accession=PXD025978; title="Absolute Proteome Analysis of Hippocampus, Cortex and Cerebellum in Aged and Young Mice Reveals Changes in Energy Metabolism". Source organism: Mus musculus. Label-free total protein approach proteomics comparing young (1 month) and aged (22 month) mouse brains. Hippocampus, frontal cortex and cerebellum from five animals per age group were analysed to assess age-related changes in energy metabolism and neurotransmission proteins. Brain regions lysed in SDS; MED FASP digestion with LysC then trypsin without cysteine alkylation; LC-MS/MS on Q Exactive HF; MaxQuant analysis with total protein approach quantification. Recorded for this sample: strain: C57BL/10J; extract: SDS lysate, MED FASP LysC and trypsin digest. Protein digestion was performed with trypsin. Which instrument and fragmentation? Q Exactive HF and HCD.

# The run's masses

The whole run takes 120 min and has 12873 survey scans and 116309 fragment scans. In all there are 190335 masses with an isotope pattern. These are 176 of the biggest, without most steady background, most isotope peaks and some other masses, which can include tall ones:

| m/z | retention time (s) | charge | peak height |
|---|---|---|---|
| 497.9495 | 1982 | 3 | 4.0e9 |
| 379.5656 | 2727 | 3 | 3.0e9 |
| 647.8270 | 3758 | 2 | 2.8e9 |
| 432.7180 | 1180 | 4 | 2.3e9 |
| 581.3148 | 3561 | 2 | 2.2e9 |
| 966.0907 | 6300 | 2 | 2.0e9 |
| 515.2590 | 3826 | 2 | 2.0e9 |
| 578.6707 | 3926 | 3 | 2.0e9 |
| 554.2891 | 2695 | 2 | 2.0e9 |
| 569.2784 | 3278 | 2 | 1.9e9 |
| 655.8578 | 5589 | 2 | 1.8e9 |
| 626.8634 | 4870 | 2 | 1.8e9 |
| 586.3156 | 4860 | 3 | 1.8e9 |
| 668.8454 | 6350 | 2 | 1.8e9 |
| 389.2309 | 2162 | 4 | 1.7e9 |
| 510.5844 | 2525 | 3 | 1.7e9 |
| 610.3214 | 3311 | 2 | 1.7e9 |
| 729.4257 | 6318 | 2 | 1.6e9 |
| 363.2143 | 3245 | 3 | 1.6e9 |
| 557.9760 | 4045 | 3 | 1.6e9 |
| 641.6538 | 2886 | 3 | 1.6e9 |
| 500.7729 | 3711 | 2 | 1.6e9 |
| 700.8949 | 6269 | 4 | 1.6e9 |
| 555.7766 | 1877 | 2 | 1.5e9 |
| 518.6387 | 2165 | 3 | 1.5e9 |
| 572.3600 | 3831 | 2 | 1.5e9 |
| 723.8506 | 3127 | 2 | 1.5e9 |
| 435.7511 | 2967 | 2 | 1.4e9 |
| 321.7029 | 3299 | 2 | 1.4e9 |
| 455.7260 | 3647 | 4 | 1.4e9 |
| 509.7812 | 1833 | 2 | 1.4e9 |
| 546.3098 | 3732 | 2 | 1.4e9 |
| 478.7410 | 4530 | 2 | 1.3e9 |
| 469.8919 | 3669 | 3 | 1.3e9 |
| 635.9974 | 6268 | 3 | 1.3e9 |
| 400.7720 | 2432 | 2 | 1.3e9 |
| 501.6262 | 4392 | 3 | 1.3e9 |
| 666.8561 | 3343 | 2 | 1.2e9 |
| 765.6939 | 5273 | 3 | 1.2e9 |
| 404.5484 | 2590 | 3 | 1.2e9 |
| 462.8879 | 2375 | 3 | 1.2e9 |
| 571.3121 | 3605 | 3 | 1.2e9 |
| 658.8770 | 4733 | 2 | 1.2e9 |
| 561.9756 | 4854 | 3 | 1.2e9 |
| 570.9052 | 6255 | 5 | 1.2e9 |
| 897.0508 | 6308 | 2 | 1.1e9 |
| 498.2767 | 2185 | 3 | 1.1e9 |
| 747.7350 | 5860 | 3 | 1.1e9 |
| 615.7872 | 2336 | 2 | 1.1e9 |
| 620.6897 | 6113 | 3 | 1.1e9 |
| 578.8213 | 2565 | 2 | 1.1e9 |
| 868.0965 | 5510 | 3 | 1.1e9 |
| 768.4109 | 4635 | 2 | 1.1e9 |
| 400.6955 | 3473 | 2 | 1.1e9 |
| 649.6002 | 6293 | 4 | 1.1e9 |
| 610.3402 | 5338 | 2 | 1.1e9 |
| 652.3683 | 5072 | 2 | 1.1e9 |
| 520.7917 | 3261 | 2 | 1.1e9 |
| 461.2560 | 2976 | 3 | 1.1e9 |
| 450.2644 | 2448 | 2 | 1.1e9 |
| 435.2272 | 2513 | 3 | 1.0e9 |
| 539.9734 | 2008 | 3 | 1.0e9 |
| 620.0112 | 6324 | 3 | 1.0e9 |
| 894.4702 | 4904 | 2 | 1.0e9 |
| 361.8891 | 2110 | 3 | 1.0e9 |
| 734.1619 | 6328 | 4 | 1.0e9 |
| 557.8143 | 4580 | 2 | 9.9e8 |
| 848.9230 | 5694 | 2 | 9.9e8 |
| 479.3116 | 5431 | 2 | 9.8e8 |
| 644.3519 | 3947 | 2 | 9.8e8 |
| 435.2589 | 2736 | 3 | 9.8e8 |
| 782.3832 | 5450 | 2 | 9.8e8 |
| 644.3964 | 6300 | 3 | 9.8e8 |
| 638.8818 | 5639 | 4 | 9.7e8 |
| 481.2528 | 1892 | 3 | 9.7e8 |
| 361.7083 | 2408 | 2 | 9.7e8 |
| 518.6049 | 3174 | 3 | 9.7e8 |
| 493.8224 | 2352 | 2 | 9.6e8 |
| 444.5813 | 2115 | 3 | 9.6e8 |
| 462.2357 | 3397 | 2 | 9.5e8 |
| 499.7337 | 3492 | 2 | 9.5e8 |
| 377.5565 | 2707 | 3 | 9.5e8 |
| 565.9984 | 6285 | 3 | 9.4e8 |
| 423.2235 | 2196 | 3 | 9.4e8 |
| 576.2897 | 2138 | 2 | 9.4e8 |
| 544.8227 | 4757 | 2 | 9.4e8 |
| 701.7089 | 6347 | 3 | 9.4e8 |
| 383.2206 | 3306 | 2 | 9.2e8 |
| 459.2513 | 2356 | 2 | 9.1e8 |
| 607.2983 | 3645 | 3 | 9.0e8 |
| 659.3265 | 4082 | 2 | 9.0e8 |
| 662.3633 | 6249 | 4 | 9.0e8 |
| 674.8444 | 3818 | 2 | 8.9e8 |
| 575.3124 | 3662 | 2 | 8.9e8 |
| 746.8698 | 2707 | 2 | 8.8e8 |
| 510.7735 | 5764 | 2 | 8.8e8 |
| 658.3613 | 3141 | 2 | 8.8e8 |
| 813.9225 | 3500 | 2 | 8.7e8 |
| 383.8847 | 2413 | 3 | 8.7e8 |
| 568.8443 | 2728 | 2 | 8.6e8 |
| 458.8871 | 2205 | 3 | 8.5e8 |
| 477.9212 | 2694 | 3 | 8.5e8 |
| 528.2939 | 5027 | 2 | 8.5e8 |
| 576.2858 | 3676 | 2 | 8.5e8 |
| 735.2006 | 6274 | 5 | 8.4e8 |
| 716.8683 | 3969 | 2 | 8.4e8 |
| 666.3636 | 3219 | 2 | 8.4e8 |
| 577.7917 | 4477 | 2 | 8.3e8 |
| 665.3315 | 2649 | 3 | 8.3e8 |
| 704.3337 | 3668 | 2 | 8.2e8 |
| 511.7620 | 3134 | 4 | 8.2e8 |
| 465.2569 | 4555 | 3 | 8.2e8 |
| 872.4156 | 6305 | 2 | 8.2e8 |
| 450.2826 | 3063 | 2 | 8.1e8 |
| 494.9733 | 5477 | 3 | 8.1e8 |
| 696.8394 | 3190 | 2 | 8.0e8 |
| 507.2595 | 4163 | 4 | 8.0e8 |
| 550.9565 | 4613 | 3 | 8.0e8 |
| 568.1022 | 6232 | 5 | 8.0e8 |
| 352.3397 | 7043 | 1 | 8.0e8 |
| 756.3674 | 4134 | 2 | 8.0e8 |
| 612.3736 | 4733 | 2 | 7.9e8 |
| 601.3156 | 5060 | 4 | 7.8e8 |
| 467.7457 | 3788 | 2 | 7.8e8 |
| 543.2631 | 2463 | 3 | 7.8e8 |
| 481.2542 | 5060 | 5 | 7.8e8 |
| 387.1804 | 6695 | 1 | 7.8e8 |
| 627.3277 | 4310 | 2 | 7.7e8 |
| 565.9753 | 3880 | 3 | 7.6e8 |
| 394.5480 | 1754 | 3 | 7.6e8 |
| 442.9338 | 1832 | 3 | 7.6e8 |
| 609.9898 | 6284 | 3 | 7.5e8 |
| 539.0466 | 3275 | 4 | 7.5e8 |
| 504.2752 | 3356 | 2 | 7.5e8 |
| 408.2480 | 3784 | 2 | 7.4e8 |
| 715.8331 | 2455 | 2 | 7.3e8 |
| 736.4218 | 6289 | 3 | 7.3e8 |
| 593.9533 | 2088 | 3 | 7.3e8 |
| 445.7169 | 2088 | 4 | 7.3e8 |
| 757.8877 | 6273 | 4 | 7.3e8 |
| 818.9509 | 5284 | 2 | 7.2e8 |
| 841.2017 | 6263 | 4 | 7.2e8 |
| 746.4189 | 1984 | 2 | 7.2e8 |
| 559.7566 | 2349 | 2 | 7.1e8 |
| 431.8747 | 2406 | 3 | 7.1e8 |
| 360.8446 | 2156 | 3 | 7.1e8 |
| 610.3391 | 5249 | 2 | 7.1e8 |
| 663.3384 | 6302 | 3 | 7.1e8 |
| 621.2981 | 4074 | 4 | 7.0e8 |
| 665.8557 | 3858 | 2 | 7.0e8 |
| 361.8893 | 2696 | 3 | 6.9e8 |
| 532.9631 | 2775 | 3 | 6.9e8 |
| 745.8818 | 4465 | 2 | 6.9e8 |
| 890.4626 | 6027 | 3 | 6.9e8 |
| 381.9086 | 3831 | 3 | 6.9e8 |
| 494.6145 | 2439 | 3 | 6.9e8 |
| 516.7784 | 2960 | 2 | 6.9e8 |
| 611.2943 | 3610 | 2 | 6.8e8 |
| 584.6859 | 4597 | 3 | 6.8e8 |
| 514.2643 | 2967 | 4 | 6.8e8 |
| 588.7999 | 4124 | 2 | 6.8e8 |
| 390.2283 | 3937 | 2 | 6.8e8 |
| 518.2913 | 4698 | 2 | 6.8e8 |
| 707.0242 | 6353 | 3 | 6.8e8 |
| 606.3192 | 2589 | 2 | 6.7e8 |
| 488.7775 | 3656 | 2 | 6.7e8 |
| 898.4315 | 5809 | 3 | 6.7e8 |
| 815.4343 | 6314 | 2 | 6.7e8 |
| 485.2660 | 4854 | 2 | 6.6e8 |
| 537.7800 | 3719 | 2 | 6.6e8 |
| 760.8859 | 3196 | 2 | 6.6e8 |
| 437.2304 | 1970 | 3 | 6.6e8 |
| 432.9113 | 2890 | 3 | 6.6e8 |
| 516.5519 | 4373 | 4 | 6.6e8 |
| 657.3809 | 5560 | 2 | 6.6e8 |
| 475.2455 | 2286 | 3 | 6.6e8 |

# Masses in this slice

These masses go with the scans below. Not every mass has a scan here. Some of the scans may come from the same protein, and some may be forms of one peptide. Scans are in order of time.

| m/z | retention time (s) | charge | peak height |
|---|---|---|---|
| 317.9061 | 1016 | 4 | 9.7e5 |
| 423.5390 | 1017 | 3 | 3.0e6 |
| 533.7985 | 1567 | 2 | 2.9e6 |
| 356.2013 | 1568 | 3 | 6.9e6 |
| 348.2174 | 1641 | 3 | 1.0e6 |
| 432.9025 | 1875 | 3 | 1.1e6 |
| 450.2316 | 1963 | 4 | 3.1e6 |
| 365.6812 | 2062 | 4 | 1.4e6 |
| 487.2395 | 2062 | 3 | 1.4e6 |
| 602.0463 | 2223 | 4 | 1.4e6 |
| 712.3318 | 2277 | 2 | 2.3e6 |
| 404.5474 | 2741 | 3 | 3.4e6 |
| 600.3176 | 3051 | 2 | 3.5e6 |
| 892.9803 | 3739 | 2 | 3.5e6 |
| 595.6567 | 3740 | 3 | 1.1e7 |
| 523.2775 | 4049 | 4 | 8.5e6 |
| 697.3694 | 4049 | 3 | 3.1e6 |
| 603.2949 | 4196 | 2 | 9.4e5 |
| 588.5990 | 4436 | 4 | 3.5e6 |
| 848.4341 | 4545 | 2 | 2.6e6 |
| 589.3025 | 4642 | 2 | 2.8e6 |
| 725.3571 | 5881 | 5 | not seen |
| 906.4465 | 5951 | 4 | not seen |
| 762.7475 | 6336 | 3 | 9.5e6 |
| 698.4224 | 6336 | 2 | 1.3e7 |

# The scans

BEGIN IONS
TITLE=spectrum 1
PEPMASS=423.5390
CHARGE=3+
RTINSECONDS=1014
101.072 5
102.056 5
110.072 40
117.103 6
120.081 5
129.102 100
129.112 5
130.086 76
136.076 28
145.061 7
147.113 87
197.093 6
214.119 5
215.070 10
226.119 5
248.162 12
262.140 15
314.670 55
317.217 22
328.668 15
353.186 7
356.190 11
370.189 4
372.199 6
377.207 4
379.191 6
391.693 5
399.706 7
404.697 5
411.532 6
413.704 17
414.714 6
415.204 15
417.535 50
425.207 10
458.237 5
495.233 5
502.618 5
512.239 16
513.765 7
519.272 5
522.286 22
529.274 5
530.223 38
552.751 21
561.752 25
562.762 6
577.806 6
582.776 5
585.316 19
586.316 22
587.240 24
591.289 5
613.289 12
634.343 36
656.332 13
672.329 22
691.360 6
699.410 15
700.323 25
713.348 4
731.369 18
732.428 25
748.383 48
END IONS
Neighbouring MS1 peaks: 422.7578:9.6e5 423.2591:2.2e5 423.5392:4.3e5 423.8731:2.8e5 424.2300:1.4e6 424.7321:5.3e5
Explained peaks: 110.072 -> immonium H; 120.081 -> immonium F; 129.102 -> y1-H2O; 129.112 -> immonium R; 130.086 -> y1-NH3; 136.076 -> immonium Y; 145.061 -> b2; 147.113 -> y1; 262.140 -> y2; 328.668 -> b6 2+; 370.189 -> b7-H2O 2+; 372.199 -> b4; 379.191 -> b7 2+; 413.704 -> b8-H2O 2+; 417.535 -> parent-H2O 3+; 425.207 -> y3; 495.233 -> b9-H2O 2+; 512.239 -> y4; 519.272 -> b5; 552.751 -> b10-H2O 2+; 561.752 -> b10 2+; 582.776 -> y10-NH3 2+; 591.289 -> y10 2+; 613.289 -> y5; 656.332 -> b6
Likeliest peptide: SGARFHTSYDK (99%)

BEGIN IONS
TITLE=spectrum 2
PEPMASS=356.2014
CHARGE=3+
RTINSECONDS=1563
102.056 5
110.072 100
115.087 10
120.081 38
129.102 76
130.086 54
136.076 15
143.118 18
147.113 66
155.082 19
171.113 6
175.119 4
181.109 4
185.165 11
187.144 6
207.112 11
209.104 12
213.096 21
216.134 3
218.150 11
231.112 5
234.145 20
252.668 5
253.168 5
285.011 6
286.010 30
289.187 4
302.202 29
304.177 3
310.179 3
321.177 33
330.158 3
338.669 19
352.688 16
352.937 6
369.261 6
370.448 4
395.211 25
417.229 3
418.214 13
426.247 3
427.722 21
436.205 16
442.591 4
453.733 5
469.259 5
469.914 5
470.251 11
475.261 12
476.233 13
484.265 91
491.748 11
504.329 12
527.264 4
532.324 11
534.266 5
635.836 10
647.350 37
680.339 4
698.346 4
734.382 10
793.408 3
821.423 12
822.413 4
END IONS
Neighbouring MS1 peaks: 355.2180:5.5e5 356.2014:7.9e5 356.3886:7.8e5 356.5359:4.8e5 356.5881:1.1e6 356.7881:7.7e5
Explained peaks: 129.102 -> y1-H2O; 130.086 -> y1-NH3; 136.076 -> immonium Y; 147.113 -> y1; 185.165 -> a2; 216.134 -> y2-H2O; 234.145 -> y2; 321.177 -> y3; 369.261 -> b3; 417.229 -> b7 2+; 427.722 -> y7 2+; 436.205 -> y4; 475.261 -> y8-H2O 2+; 484.265 -> y8 2+; 504.329 -> a4; 532.324 -> b4; 534.266 -> internal RYVD
Likeliest peptide: VLRYVDSSK (99%)

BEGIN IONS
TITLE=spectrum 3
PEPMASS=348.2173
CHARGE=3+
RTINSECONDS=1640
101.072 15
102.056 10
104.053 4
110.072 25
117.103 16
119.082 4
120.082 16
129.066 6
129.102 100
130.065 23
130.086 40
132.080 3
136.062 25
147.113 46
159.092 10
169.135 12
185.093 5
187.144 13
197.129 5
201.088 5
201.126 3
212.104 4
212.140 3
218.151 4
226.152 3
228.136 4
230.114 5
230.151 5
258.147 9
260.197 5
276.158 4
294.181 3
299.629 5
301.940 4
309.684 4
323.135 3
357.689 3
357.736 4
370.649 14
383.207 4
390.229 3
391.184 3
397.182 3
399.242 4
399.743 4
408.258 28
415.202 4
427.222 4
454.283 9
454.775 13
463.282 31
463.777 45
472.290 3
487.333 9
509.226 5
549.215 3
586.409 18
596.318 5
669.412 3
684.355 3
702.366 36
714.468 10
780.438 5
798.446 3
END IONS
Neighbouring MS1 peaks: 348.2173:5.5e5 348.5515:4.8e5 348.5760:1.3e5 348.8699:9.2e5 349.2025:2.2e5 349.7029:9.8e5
Explained peaks: 101.072 -> immonium Q; 129.102 -> y1-H2O; 130.086 -> y1-NH3; 147.113 -> y1; 201.126 -> y2-NH3; 218.151 -> y2; 228.136 -> b2; 357.736 -> y6 2+; 399.743 -> y7-NH3 2+; 408.258 -> y7 2+; 463.282 -> y8-H2O 2+; 463.777 -> y8-NH3 2+; 472.290 -> y8 2+; 487.333 -> y4; 586.409 -> y5; 714.468 -> y6
Likeliest peptide: VQTQVRLAK (99%)

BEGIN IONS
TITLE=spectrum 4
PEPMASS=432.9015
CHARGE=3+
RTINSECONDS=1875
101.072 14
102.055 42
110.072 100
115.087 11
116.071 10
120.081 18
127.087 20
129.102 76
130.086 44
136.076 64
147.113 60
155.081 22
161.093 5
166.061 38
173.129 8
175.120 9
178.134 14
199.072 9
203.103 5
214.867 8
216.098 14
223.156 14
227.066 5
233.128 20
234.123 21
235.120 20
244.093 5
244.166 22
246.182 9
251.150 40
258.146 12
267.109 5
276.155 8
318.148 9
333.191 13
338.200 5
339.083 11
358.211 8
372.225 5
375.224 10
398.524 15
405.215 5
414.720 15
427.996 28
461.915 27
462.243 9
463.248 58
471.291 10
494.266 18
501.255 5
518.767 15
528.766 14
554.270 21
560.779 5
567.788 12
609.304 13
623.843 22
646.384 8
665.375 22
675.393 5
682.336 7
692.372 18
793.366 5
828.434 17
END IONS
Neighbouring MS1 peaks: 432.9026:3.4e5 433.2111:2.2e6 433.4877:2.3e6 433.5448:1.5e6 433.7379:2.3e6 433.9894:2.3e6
Explained peaks: 101.072 -> immonium Q; 102.055 -> immonium E; 127.087 -> a2; 129.102 -> y1-H2O; 130.086 -> y1-NH3; 147.113 -> y1; 155.081 -> b2; 258.146 -> y2-H2O; 276.155 -> y2; 372.225 -> y7 2+; 375.224 -> y3; 471.291 -> y4-NH3; 554.270 -> b5; 646.384 -> y6
Likeliest peptide: GPRQDPSAIVEK (99%)

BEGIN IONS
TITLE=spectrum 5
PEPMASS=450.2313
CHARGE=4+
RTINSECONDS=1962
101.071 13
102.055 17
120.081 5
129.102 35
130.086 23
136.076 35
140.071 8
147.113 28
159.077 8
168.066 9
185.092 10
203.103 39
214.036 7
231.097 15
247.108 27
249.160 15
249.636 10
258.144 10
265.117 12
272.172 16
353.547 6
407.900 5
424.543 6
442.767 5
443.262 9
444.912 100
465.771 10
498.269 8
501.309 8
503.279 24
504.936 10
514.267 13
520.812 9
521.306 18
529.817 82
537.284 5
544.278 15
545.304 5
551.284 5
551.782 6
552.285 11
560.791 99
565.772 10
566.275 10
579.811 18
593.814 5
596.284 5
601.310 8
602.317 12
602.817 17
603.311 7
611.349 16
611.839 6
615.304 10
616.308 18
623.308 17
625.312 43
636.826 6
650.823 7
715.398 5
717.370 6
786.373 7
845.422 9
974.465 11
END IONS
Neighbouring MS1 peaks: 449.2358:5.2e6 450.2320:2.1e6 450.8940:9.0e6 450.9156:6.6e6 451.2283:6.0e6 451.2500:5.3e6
Explained peaks: 102.055 -> immonium E; 249.636 -> y4 2+; 272.172 -> y2; 498.269 -> y4; 537.284 -> y13 3+; 552.285 -> y5-NH3; 560.791 -> y10-H2O 2+; 565.772 -> b9 2+; 566.275 -> b9 2+ M+1; 615.304 -> b10 2+; 625.312 -> y11-H2O 2+; 650.823 -> b11 2+
Likeliest peptide: TSWRENREAVAPEPR (90%)

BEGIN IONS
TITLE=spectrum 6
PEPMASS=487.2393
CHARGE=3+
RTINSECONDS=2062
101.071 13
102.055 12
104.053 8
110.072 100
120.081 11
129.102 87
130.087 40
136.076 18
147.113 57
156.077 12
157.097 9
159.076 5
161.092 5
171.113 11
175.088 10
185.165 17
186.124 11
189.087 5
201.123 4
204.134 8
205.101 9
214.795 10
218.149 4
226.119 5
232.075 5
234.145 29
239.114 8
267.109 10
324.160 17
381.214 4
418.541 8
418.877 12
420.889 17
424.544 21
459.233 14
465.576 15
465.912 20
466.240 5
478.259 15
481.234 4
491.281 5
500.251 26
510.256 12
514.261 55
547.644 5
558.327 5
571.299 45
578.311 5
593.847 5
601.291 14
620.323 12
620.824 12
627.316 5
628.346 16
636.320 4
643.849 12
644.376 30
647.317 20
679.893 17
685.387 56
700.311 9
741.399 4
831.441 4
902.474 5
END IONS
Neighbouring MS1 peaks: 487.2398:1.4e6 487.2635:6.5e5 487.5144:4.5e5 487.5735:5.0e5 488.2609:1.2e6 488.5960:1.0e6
Explained peaks: 102.055 -> immonium E; 104.053 -> immonium M; 110.072 -> immonium H; 120.081 -> immonium F; 129.102 -> y1-H2O; 130.087 -> y1-NH3; 147.113 -> y1; 161.092 -> a2; 189.087 -> b2; 324.160 -> y5 2+; 381.214 -> y3; 424.544 -> y11 3+; 481.234 -> parent-H2O 3+; 510.256 -> y4; 627.316 -> y11-H2O 2+; 636.320 -> y11 2+; 647.317 -> y5; 700.311 -> b7; 831.441 -> y7; 902.474 -> y8
Likeliest peptide: TSHTMAAIHESFK (99%)

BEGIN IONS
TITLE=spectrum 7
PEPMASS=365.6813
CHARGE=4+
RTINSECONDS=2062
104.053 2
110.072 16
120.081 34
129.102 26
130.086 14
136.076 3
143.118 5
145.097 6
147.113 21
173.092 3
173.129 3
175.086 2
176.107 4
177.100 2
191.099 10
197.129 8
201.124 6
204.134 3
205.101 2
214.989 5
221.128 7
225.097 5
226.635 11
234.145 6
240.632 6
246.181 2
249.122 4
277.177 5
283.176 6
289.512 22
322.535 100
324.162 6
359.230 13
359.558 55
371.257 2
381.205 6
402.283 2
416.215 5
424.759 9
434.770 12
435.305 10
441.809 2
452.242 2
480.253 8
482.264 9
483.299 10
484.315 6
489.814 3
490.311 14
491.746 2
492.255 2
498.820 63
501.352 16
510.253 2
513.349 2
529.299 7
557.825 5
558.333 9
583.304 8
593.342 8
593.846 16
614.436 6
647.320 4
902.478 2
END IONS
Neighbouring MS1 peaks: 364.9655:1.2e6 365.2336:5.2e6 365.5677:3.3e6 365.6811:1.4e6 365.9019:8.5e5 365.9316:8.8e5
The same neutral mass as scan 6, in a different charge state and at about the same time. Recurring here: scan 6's y1, y4, y5, y5 2+ and y8.
Explained peaks: 104.053 -> immonium M; 110.072 -> immonium H; 120.081 -> immonium F; 129.102 -> y1-H2O; 130.086 -> y1-NH3; 147.113 -> y1; 324.162 -> y5 2+; 416.215 -> y7 2+; 510.253 -> y4; 647.320 -> y5; 902.478 -> y8
Likeliest peptide: TSHTMAAIHESFK (90%)

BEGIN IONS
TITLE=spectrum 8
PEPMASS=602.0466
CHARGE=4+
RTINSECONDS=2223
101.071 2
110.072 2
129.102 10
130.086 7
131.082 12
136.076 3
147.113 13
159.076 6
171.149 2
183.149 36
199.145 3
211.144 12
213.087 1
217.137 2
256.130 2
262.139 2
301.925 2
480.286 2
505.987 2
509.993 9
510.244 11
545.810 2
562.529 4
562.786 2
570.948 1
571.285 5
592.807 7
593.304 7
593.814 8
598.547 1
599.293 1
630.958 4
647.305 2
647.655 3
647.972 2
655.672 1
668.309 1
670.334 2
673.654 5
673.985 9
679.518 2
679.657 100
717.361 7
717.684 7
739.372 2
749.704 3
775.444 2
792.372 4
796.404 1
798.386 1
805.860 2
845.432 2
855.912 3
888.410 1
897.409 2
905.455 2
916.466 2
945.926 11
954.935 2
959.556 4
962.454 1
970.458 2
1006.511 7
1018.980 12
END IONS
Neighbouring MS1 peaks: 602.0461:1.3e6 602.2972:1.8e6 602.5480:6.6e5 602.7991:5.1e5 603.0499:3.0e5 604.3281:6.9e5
Explained peaks: 101.071 -> immonium Q; 110.072 -> immonium H; 129.102 -> y1-H2O; 130.086 -> y1-NH3; 131.082 -> a2; 136.076 -> immonium Y; 147.113 -> y1; 159.076 -> b2; 183.149 -> internal PL-CO; 211.144 -> internal PL; 256.130 -> b3; 262.139 -> y2; 562.529 -> y20 4+; 570.948 -> y15 3+; 647.305 -> y17 3+; 679.657 -> y18 3+; 739.372 -> y13-H2O 2+; 749.704 -> y20 3+; 855.912 -> y15 2+; 897.409 -> y7; 970.458 -> y17 2+; 1018.980 -> y18 2+
Likeliest peptide: SAPLPNDSQARSGARFHTSYDK (90%)

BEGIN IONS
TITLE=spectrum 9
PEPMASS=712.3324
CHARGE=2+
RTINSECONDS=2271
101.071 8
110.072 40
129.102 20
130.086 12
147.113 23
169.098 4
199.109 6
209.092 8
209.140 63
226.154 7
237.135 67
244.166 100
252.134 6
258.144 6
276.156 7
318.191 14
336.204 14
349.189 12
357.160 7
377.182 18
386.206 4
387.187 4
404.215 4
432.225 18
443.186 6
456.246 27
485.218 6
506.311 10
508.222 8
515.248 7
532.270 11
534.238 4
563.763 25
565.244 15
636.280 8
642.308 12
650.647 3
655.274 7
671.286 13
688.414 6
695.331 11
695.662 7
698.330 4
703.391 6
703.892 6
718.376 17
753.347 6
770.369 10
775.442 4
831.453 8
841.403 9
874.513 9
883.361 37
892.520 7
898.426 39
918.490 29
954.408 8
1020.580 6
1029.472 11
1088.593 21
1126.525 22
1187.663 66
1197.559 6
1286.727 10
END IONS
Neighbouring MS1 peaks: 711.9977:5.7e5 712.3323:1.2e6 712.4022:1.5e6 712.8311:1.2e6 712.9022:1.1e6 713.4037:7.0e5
Explained peaks: 101.071 -> immonium Q; 129.102 -> y1-H2O; 130.086 -> y1-NH3; 147.113 -> y1; 199.109 -> a2; 209.092 -> b2-H2O; 226.154 -> y2-H2O; 244.166 -> y2; 357.160 -> internal APMG; 377.182 -> b4-H2O; 456.246 -> y4; 485.218 -> internal PMGAQ; 508.222 -> b5-H2O; 563.763 -> y11 2+; 565.244 -> b6-H2O; 636.280 -> b7-H2O; 642.308 -> y6; 753.347 -> y7-NH3; 770.369 -> y7; 841.403 -> y8; 898.426 -> y9; 1029.472 -> y10; 1126.525 -> y11; 1197.559 -> y12
Likeliest peptide: EPAPMGAQGEPDPK (99%)

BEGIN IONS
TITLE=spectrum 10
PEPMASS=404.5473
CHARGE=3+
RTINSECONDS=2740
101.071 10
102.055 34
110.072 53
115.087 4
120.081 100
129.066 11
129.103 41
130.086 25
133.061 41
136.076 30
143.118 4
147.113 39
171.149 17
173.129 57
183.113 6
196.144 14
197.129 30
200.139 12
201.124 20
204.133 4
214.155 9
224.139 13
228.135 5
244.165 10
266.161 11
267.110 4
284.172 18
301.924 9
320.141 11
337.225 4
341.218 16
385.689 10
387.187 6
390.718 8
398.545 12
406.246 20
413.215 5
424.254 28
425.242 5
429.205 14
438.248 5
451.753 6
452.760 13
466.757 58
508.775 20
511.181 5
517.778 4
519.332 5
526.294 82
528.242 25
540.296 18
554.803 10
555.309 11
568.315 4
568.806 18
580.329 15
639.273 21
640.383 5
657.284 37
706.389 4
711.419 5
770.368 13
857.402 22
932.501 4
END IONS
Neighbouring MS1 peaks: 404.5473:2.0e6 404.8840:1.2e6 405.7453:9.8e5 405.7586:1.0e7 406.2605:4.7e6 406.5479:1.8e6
Explained peaks: 101.071 -> a1; 102.055 -> immonium E; 110.072 -> immonium H; 129.103 -> y1-H2O; 130.086 -> y1-NH3; 147.113 -> y1; 214.155 -> a2; 224.139 -> b2-H2O; 266.161 -> y2-H2O; 284.172 -> y2; 320.141 -> y5-H2O 2+; 337.225 -> b3-H2O; 385.689 -> y6 2+; 398.545 -> parent-H2O 3+; 413.215 -> y3; 424.254 -> b4-H2O; 425.242 -> b4-NH3; 429.205 -> y7 2+; 511.181 -> internal EDEH; 528.242 -> y4; 639.273 -> y5-H2O; 657.284 -> y5; 770.368 -> y6; 857.402 -> y7
Likeliest peptide: QLISLEDEHK (99%)

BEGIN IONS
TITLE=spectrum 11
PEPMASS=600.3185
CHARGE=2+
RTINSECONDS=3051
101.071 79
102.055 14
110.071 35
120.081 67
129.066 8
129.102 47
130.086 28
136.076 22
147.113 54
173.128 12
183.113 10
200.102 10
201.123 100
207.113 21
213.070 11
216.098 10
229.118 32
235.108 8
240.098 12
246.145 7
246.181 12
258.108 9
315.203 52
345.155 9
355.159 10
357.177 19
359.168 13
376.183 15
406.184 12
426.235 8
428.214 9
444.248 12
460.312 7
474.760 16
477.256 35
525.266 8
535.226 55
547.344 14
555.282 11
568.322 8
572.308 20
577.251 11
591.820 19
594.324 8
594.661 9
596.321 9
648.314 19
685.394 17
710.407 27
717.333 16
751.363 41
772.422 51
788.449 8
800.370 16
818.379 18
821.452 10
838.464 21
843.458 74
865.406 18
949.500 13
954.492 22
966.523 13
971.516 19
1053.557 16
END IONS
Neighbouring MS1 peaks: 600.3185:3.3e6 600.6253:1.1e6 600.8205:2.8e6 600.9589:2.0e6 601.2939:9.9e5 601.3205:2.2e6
Explained peaks: 101.071 -> immonium Q; 102.055 -> immonium E; 129.102 -> y1-H2O; 130.086 -> y1-NH3; 147.113 -> y1; 201.123 -> a2; 229.118 -> b2; 315.203 -> y3; 355.159 -> internal QEP; 357.177 -> b3; 426.235 -> y4-H2O; 428.214 -> b4; 444.248 -> y4; 477.256 -> y9-H2O 2+; 555.282 -> y5-NH3; 572.308 -> y5; 685.394 -> y6; 772.422 -> y7; 843.458 -> y8; 954.492 -> y9-NH3; 971.516 -> y9
Likeliest peptide: DLQASLQEPAK (99%)
Further peaks fit a co-eluting peptide: FSQQYSTIVK (2+, m/z 600.82): 235.108 -> b2; 246.181 -> y2; 460.312 -> y4; 547.344 -> y5; 710.407 -> y6; 838.464 -> y7; 966.523 -> y8; 1053.557 -> y9

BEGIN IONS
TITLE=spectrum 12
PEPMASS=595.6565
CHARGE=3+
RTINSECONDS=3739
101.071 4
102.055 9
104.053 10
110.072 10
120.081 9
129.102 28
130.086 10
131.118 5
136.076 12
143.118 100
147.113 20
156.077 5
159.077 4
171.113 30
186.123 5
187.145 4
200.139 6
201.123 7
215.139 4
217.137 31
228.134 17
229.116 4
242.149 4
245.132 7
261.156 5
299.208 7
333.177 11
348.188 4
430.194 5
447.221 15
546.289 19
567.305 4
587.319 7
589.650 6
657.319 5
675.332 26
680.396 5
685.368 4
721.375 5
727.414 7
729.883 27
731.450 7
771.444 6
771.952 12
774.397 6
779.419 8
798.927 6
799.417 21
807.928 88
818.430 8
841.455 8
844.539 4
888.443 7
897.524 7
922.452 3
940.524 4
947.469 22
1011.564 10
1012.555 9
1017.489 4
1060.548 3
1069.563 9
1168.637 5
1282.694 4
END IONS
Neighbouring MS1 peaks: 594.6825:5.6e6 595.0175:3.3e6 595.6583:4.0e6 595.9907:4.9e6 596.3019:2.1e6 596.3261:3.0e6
Explained peaks: 102.055 -> immonium E; 129.102 -> y1-H2O; 130.086 -> y1-NH3; 143.118 -> a2; 147.113 -> y1; 171.113 -> b2; 187.145 -> internal TL-CO; 200.139 -> a3; 201.123 -> internal VE-CO; 215.139 -> internal TL; 228.134 -> b3; 229.116 -> internal VE; 333.177 -> y3; 430.194 -> y4-NH3; 447.221 -> y4; 546.289 -> y5; 589.650 -> parent-H2O 3+; 657.319 -> y6-H2O; 675.332 -> y6; 721.375 -> y13-NH3 2+; 729.883 -> y13 2+; 774.397 -> y7; 779.419 -> y14 2+; 798.927 -> y15-H2O 2+; 799.417 -> y15-NH3 2+; 807.928 -> y15 2+; 888.443 -> y8; 897.524 -> b9; 1011.564 -> b10; 1017.489 -> y9
Likeliest peptide: GLGVARTLENVEVNGEK (99%)

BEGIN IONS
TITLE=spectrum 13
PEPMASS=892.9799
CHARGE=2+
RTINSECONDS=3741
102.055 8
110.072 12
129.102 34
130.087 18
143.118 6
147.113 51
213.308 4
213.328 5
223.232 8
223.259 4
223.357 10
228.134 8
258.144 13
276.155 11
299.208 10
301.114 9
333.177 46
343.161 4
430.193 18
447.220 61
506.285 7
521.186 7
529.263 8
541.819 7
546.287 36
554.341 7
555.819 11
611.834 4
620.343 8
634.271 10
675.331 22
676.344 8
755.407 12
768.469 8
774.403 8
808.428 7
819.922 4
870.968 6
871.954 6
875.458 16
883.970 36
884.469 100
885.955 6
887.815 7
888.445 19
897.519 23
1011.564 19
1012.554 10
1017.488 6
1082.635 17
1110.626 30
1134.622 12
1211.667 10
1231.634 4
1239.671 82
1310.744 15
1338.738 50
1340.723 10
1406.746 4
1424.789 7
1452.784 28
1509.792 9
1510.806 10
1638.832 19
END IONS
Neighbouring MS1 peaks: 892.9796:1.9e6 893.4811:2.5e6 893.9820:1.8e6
Same neutral mass as scan 12, in a different charge state and at about the same time. The peaks in common include scan 12's y1, y3, y4, y5, y6, y7, y8 and y9.
Explained peaks: 102.055 -> immonium E; 129.102 -> y1-H2O; 130.087 -> y1-NH3; 143.118 -> a2; 147.113 -> y1; 228.134 -> b3; 258.144 -> y2-H2O; 276.155 -> y2; 301.114 -> internal NGE; 333.177 -> y3; 343.161 -> internal ENV; 430.193 -> y4-NH3; 447.220 -> y4; 506.285 -> b10 2+; 529.263 -> y5-NH3; 546.287 -> y5; 554.341 -> b6; 555.819 -> b11 2+; 611.834 -> b12-NH3 2+; 620.343 -> b12 2+; 675.331 -> y6; 755.407 -> b15 2+; 768.469 -> b8; 774.403 -> y7; 819.922 -> b16 2+; 883.970 -> parent-H2O 2+; 884.469 -> parent-NH3 2+; 888.445 -> y8; 897.519 -> b9; 1011.564 -> b10; 1017.488 -> y9; 1082.635 -> a11; 1110.626 -> b11; 1231.634 -> y11; 1239.671 -> b12; 1310.744 -> a13; 1338.738 -> b13; 1424.789 -> a14; 1452.784 -> b14; 1509.792 -> b15; 1510.806 -> b15 M+1; 1638.832 -> b16
Likeliest peptide: GLGVARTLENVEVNGEK (99%)

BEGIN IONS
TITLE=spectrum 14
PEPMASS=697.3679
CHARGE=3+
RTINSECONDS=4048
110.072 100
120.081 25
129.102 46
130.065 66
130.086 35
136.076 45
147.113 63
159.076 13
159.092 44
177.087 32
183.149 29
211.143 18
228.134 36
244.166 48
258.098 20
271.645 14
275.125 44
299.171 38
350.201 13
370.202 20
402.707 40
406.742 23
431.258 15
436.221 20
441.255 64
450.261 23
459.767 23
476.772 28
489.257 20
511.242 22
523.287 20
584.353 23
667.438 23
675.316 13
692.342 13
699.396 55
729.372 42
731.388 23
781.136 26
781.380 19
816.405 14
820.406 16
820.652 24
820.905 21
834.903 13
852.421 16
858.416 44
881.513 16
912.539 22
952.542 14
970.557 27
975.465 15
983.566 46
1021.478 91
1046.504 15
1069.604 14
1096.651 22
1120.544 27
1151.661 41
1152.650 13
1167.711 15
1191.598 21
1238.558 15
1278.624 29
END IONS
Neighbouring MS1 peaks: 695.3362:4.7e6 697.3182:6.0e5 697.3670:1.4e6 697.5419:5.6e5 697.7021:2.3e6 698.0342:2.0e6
Explained peaks: 110.072 -> immonium H; 129.102 -> y1-H2O; 130.086 -> y1-NH3; 136.076 -> immonium Y; 147.113 -> y1; 159.076 -> internal SA; 183.149 -> internal PL-CO; 211.143 -> internal PL; 275.125 -> b2; 350.201 -> b6 2+; 370.202 -> b3-H2O; 406.742 -> b7 2+; 436.221 -> y4; 441.255 -> b8-H2O 2+; 450.261 -> b8 2+; 476.772 -> b9-H2O 2+; 489.257 -> b4; 511.242 -> y9 2+; 699.396 -> b6; 729.372 -> y7; 858.416 -> y8; 952.542 -> b9-H2O; 970.557 -> b9; 1021.478 -> y9; 1069.604 -> b10; 1120.544 -> y10; 1191.598 -> y11; 1278.624 -> y12
Likeliest peptide: HHITPLLSAVYEGHVSCVK (99%)
Further peaks fit a co-eluting peptide: GAVAIADAVRGGLPK (2+, m/z 697.91): 228.134 -> b3; 244.166 -> y2; 299.171 -> b4; 983.566 -> y10; 1096.651 -> y11; 1151.661 -> b13

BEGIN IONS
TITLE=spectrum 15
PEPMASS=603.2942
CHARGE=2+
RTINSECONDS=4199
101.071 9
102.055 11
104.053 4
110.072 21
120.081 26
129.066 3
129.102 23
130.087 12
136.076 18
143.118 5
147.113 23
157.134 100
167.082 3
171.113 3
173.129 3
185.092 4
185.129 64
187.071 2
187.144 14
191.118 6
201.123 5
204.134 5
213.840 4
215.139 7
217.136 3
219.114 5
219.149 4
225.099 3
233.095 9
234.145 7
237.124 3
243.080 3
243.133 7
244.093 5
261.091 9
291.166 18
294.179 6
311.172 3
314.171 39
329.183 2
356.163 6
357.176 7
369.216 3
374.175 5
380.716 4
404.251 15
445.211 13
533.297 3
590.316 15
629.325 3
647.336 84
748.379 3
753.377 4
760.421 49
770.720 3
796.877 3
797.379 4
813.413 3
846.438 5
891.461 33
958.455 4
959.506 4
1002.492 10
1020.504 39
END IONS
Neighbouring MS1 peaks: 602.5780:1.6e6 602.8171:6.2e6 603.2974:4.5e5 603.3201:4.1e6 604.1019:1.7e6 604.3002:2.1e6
Explained peaks: 101.071 -> immonium Q; 102.055 -> immonium E; 120.081 -> immonium F; 129.102 -> y1-H2O; 130.087 -> y1-NH3; 147.113 -> y1; 404.251 -> y4; 533.297 -> y5; 590.316 -> y6; 891.461 -> y9; 1002.492 -> y10-H2O; 1020.504 -> y10
Likeliest peptide: GQEGFPGESGLK (90%)
Further peaks fit a co-eluting peptide: AIEMLGGELGSK (2+, m/z 602.82): 185.129 -> b2; 234.145 -> y2; 291.166 -> y3; 314.171 -> b3; 445.211 -> b4; 647.336 -> y7; 760.421 -> y8

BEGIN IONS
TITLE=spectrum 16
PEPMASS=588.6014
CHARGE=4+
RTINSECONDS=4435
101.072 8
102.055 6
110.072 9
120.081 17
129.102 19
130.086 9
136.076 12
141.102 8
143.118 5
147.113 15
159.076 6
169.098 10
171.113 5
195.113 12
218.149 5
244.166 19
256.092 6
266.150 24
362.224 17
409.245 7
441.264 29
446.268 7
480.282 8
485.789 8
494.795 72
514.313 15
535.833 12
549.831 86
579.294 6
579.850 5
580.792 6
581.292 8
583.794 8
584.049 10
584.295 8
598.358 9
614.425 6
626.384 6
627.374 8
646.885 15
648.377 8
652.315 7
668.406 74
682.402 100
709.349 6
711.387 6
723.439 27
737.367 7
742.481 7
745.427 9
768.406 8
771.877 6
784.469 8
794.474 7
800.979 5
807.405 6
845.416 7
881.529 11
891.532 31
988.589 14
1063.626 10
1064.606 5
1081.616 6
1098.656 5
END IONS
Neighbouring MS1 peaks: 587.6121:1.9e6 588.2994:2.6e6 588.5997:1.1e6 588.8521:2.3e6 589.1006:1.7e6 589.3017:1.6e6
Explained peaks: 129.102 -> y1-H2O; 130.086 -> y1-NH3; 141.102 -> internal AP-CO; 147.113 -> y1; 169.098 -> internal AP; 195.113 -> internal PP; 244.166 -> y2; 266.150 -> internal PAP; 362.224 -> y7 2+; 409.245 -> b8 2+; 446.268 -> y9 2+; 480.282 -> internal PPALT; 485.789 -> y10-H2O 2+; 494.795 -> y10 2+; 514.313 -> b10 2+; 549.831 -> b11 2+; 598.358 -> b12 2+; 626.384 -> y6; 646.885 -> b13 2+; 682.402 -> b14 2+; 723.439 -> y7; 794.474 -> y8; 891.532 -> y9; 988.589 -> y10; 1098.656 -> b11
Likeliest peptide: RRAPAPPAPLAPPAPPAPPALTPK (99%)

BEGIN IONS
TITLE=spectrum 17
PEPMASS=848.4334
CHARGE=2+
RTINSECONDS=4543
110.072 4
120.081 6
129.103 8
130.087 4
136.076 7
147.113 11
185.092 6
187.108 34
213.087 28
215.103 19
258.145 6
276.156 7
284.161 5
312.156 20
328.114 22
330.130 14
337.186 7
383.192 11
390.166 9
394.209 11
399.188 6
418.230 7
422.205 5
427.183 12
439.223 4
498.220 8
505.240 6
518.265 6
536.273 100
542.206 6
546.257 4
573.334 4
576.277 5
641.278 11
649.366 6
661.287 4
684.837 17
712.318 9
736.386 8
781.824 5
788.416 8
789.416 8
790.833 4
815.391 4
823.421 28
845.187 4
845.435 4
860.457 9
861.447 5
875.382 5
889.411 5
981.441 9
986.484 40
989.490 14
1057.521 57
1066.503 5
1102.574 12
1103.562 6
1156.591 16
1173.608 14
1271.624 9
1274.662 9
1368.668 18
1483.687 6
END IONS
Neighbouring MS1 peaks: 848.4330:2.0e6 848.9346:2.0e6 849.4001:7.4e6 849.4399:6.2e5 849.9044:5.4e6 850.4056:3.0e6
Explained peaks: 129.103 -> y1-H2O; 130.087 -> y1-NH3; 147.113 -> y1; 394.209 -> a5; 422.205 -> b5; 505.240 -> b6-H2O; 573.334 -> y5; 576.277 -> b7-H2O; 789.416 -> y7; 860.457 -> y8; 989.490 -> y9; 1102.574 -> y10; 1156.591 -> y11-NH3; 1173.608 -> y11; 1274.662 -> y12
Likeliest peptide: GPD[Dehydrated]GLTALEATDNQAIK (80%)

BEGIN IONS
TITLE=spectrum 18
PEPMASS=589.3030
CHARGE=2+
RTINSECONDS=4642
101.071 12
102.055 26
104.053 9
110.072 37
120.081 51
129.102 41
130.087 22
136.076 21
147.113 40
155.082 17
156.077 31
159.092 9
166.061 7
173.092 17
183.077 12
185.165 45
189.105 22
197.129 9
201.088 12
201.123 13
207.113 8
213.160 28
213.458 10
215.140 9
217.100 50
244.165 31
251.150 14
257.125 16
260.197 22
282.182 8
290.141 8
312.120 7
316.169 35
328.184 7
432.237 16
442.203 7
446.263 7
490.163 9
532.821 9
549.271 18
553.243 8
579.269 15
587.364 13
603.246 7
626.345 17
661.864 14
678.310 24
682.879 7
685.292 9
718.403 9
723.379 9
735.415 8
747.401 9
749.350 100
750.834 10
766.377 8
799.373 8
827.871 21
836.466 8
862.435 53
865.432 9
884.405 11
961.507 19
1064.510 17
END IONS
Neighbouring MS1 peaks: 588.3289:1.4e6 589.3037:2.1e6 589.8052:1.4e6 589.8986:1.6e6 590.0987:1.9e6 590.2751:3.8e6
Explained peaks: 102.055 -> immonium E; 129.102 -> y1-H2O; 130.087 -> y1-NH3; 147.113 -> y1; 189.105 -> a2; 217.100 -> b2; 260.197 -> y2; 316.169 -> b3; 446.263 -> y4; 549.271 -> y5; 678.310 -> y6; 749.350 -> y7; 862.435 -> y8; 961.507 -> y9; 1064.510 -> y10
Likeliest peptide: LCVIAECGELK (99%)

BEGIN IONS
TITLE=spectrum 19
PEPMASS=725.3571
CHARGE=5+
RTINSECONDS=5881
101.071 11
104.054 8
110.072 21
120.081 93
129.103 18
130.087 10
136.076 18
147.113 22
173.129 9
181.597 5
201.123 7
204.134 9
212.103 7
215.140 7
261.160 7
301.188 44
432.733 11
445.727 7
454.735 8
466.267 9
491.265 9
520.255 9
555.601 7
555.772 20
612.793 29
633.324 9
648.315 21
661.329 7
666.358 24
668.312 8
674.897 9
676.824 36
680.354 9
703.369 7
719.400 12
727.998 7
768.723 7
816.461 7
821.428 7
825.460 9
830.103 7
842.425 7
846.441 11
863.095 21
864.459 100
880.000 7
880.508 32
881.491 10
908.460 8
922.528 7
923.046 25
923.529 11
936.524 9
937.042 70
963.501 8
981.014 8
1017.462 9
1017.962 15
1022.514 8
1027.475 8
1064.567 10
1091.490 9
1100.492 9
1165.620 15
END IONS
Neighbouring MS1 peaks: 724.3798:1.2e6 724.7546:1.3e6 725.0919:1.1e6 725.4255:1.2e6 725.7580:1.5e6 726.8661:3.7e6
Explained peaks: 101.071 -> immonium Q; 104.054 -> immonium M; 110.072 -> immonium H; 120.081 -> immonium F; 129.103 -> y1-H2O; 130.087 -> y1-NH3; 147.113 -> y1; 173.129 -> internal LS-CO; 201.123 -> internal LS; 204.134 -> y2; 212.103 -> internal PN; 215.140 -> internal IT; 261.160 -> internal FI; 432.733 -> y8 2+; 445.727 -> b8-H2O 2+; 454.735 -> b8 2+; 520.255 -> b9 2+; 555.601 -> b16 3+; 555.772 -> b10 2+; 612.793 -> b11 2+; 648.315 -> b12 2+; 661.329 -> internal PTPHLD; 666.358 -> y6; 668.312 -> b13-NH3 2+; 676.824 -> b13 2+; 821.428 -> b7; 846.441 -> y8-H2O; 864.459 -> y8; 908.460 -> b8; 1017.462 -> b20-NH3 2+; 1017.962 -> b20-NH3 2+ M+1; 1064.567 -> y10; 1165.620 -> y11
Likeliest peptide: HDREGLLSMANAGPNTNGSQFFITTVPTPHLDGK (90%)

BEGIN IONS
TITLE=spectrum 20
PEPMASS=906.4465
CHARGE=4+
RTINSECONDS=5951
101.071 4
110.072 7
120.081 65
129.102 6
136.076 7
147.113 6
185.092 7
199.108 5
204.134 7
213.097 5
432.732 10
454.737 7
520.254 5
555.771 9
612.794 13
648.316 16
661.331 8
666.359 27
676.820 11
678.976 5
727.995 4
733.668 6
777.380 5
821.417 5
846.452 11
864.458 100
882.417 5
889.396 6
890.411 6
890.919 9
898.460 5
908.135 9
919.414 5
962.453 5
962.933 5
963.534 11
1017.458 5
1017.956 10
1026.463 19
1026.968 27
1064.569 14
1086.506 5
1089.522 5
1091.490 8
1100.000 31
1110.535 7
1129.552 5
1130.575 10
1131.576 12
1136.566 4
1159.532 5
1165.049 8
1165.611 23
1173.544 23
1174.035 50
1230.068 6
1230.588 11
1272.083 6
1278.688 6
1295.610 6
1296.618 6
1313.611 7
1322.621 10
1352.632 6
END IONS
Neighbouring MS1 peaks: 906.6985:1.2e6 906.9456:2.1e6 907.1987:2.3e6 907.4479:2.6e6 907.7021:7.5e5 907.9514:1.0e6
The same neutral mass as scan 19, at another charge. Shared peaks include that scan's b13 2+, y1, y2, y6, y8, y8 2+, y10 and y11.
Explained peaks: 101.071 -> immonium Q; 110.072 -> immonium H; 120.081 -> immonium F; 129.102 -> y1-H2O; 147.113 -> y1; 199.108 -> internal PT; 204.134 -> y2; 432.732 -> y8 2+; 454.737 -> b8 2+; 520.254 -> b9 2+; 555.771 -> b10 2+; 612.794 -> b11 2+; 648.316 -> b12 2+; 661.331 -> internal PTPHLD; 666.359 -> y6; 676.820 -> b13 2+; 821.417 -> b7; 846.452 -> y8-H2O; 864.458 -> y8; 963.534 -> y9; 1017.458 -> b20-NH3 2+; 1017.956 -> b20-NH3 2+ M+1; 1064.569 -> y10; 1110.535 -> b10; 1165.611 -> y11; 1278.688 -> y12; 1295.610 -> b12; 1296.618 -> b12 M+1; 1352.632 -> b13
Likeliest peptide: HDREGLLSMANAGPNTNGSQFFITTVPTPHLDGK (90%)

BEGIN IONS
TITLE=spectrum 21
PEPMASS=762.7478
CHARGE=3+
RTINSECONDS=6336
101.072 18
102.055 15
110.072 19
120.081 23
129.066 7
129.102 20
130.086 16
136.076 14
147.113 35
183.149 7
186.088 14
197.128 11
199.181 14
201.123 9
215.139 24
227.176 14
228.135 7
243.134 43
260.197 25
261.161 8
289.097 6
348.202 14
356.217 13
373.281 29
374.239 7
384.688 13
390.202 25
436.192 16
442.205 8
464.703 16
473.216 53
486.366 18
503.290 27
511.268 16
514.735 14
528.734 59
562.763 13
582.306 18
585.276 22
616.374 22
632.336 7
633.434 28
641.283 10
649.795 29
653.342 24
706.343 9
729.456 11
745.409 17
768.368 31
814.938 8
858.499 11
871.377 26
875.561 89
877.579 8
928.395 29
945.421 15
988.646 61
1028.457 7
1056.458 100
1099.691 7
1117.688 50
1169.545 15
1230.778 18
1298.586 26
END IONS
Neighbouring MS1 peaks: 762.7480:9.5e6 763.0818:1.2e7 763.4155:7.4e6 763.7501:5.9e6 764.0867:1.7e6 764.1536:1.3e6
Explained peaks: 101.072 -> immonium Q; 102.055 -> immonium E; 110.072 -> immonium H; 120.081 -> immonium F; 129.102 -> y1-H2O; 130.086 -> y1-NH3; 136.076 -> immonium Y; 147.113 -> y1; 183.149 -> a2; 186.088 -> internal GQ; 199.181 -> internal IL-CO; 215.139 -> internal LE-CO; 227.176 -> internal IL; 243.134 -> internal LE; 260.197 -> y2; 261.161 -> internal FL; 289.097 -> internal CGQ; 348.202 -> b3; 356.217 -> internal LEI; 373.281 -> y3; 384.688 -> b7 2+; 390.202 -> internal LEF; 436.192 -> b8 2+; 464.703 -> b9 2+; 486.366 -> y4; 503.290 -> internal ILEF; 511.268 -> b4; 528.734 -> b10 2+; 582.306 -> b5; 585.276 -> b11 2+; 633.434 -> y5; 641.283 -> b12-NH3 2+; 649.795 -> b12 2+; 653.342 -> b6; 706.343 -> b13 2+; 768.368 -> b7; 871.377 -> b8; 875.561 -> y7; 928.395 -> b9; 988.646 -> y8; 1028.457 -> a10; 1056.458 -> b10; 1117.688 -> y9; 1169.545 -> b11; 1230.778 -> y10; 1298.586 -> b12
Likeliest peptide: PLHYAADCGQLEILEFLLLK (99%)

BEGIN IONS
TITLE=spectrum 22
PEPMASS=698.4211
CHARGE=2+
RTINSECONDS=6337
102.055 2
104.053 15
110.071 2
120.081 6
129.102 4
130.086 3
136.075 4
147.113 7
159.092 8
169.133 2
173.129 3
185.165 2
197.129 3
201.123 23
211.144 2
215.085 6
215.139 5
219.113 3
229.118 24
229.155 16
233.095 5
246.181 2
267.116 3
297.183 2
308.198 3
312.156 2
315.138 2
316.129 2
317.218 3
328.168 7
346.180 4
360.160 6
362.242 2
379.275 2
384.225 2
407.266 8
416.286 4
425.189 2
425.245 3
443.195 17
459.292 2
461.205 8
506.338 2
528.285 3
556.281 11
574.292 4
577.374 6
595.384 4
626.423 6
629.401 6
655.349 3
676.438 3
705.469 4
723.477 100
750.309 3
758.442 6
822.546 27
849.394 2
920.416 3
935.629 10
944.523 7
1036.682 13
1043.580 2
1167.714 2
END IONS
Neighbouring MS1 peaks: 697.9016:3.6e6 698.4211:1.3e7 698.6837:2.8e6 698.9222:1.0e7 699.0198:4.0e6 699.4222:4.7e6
Explained peaks: 104.053 -> immonium M; 129.102 -> y1-H2O; 130.086 -> y1-NH3; 147.113 -> y1; 169.133 -> internal VP-CO; 197.129 -> internal VP; 201.123 -> a2; 211.144 -> internal PL; 215.085 -> internal MT-H2O; 215.139 -> internal TL; 229.118 -> b2; 233.095 -> internal MT; 308.198 -> internal PPL; 317.218 -> y3; 328.168 -> internal LMT-H2O; 346.180 -> internal LMT; 360.160 -> b3; 362.242 -> y7 2+; 407.266 -> internal LVPP; 416.286 -> y4; 443.195 -> b4-H2O; 461.205 -> b4; 556.281 -> b5-H2O; 574.292 -> b5; 577.374 -> internal PPLVGL; 626.423 -> y6; 655.349 -> b6-H2O; 723.477 -> y7; 822.546 -> y8; 935.629 -> y9; 1036.682 -> y10; 1167.714 -> y11
Likeliest peptide: DLMTLVPPLVGLK (99%)

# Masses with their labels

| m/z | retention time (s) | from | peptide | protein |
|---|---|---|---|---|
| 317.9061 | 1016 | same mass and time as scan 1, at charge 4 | SGARFHTSYDK | Pip4k2a |
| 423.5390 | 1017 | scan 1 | SGARFHTSYDK | Pip4k2a |
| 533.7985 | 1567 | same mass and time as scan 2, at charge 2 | VLRYVDSSK | Ppid |
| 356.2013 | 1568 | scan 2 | VLRYVDSSK | Ppid |
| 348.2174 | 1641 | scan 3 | VQTQVRLAK | Ica1 |
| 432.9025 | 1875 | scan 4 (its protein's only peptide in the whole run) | GPRQDPSAIVEK | Tnfrsf21 (rests on one peptide) |
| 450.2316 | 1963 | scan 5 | TSWRENREAVAPEPR | Ica1 |
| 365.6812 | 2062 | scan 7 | TSHTMAAIHESFK | Ica1 |
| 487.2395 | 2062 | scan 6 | TSHTMAAIHESFK | Ica1 |
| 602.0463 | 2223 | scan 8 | SAPLPNDSQARSGARFHTSYDK | Pip4k2a |
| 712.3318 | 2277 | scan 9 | EPAPMGAQGEPDPK | Ica1 |
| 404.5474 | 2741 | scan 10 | QLISLEDEHK | Ica1 |
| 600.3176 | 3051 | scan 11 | DLQASLQEPAK | Ica1 |
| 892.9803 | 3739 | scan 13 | GLGVARTLENVEVNGEK | Ppid |
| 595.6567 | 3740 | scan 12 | GLGVARTLENVEVNGEK | Ppid |
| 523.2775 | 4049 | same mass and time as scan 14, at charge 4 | HHITPLLSAVYEGHVSCVK | Mtpn |
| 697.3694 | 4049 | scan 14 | HHITPLLSAVYEGHVSCVK | Mtpn |
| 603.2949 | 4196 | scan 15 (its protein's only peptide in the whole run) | GQEGFPGESGLK | Col6a6 (rests on one peptide) |
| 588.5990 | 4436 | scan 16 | RRAPAPPAPLAPPAPPAPPALTPK | Ehbp1 |
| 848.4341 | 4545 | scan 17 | GPD[Dehydrated]GLTALEATDNQAIK (uncertain) | Mtpn, if the peptide is right |
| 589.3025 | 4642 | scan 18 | LCVIAECGELK | Ppid |
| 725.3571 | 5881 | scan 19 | HDREGLLSMANAGPNTNGSQFFITTVPTPHLDGK | Ppid |
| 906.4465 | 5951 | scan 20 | HDREGLLSMANAGPNTNGSQFFITTVPTPHLDGK | Ppid |
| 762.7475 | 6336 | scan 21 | PLHYAADCGQLEILEFLLLK | Mtpn |
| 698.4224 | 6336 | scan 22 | DLMTLVPPLVGLK | Slc41a3 |

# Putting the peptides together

- Scans 1 and 8: 2 peptides of Phosphatidylinositol 5-phosphate 4-kinase type-2 alpha (Pip4k2a, O70172). These scans cover residues 119-140 of its 405 residues.
- Scans 2, 12, 13, 18, 19 and 20: 4 peptides of Peptidyl-prolyl cis-trans isomerase D (Ppid, Q9CR16). These scans cover residues 112-145, 155-171, 175-185 and 249-257 of its 370 residues.
- Scans 3, 5, 6, 7, 9, 10 and 11: 6 peptides of Islet cell autoantigen 1 (Ica1, P97411). These scans cover residues 193-201, 244-256, 284-308, 400-413 and 432-442 of its 478 residues.
- Scans 14 and 21: 2 peptides of Myotrophin (Mtpn, P62774). These scans cover residues 38-57 and 67-85 of its 118 residues. Scan 17 may belong here too.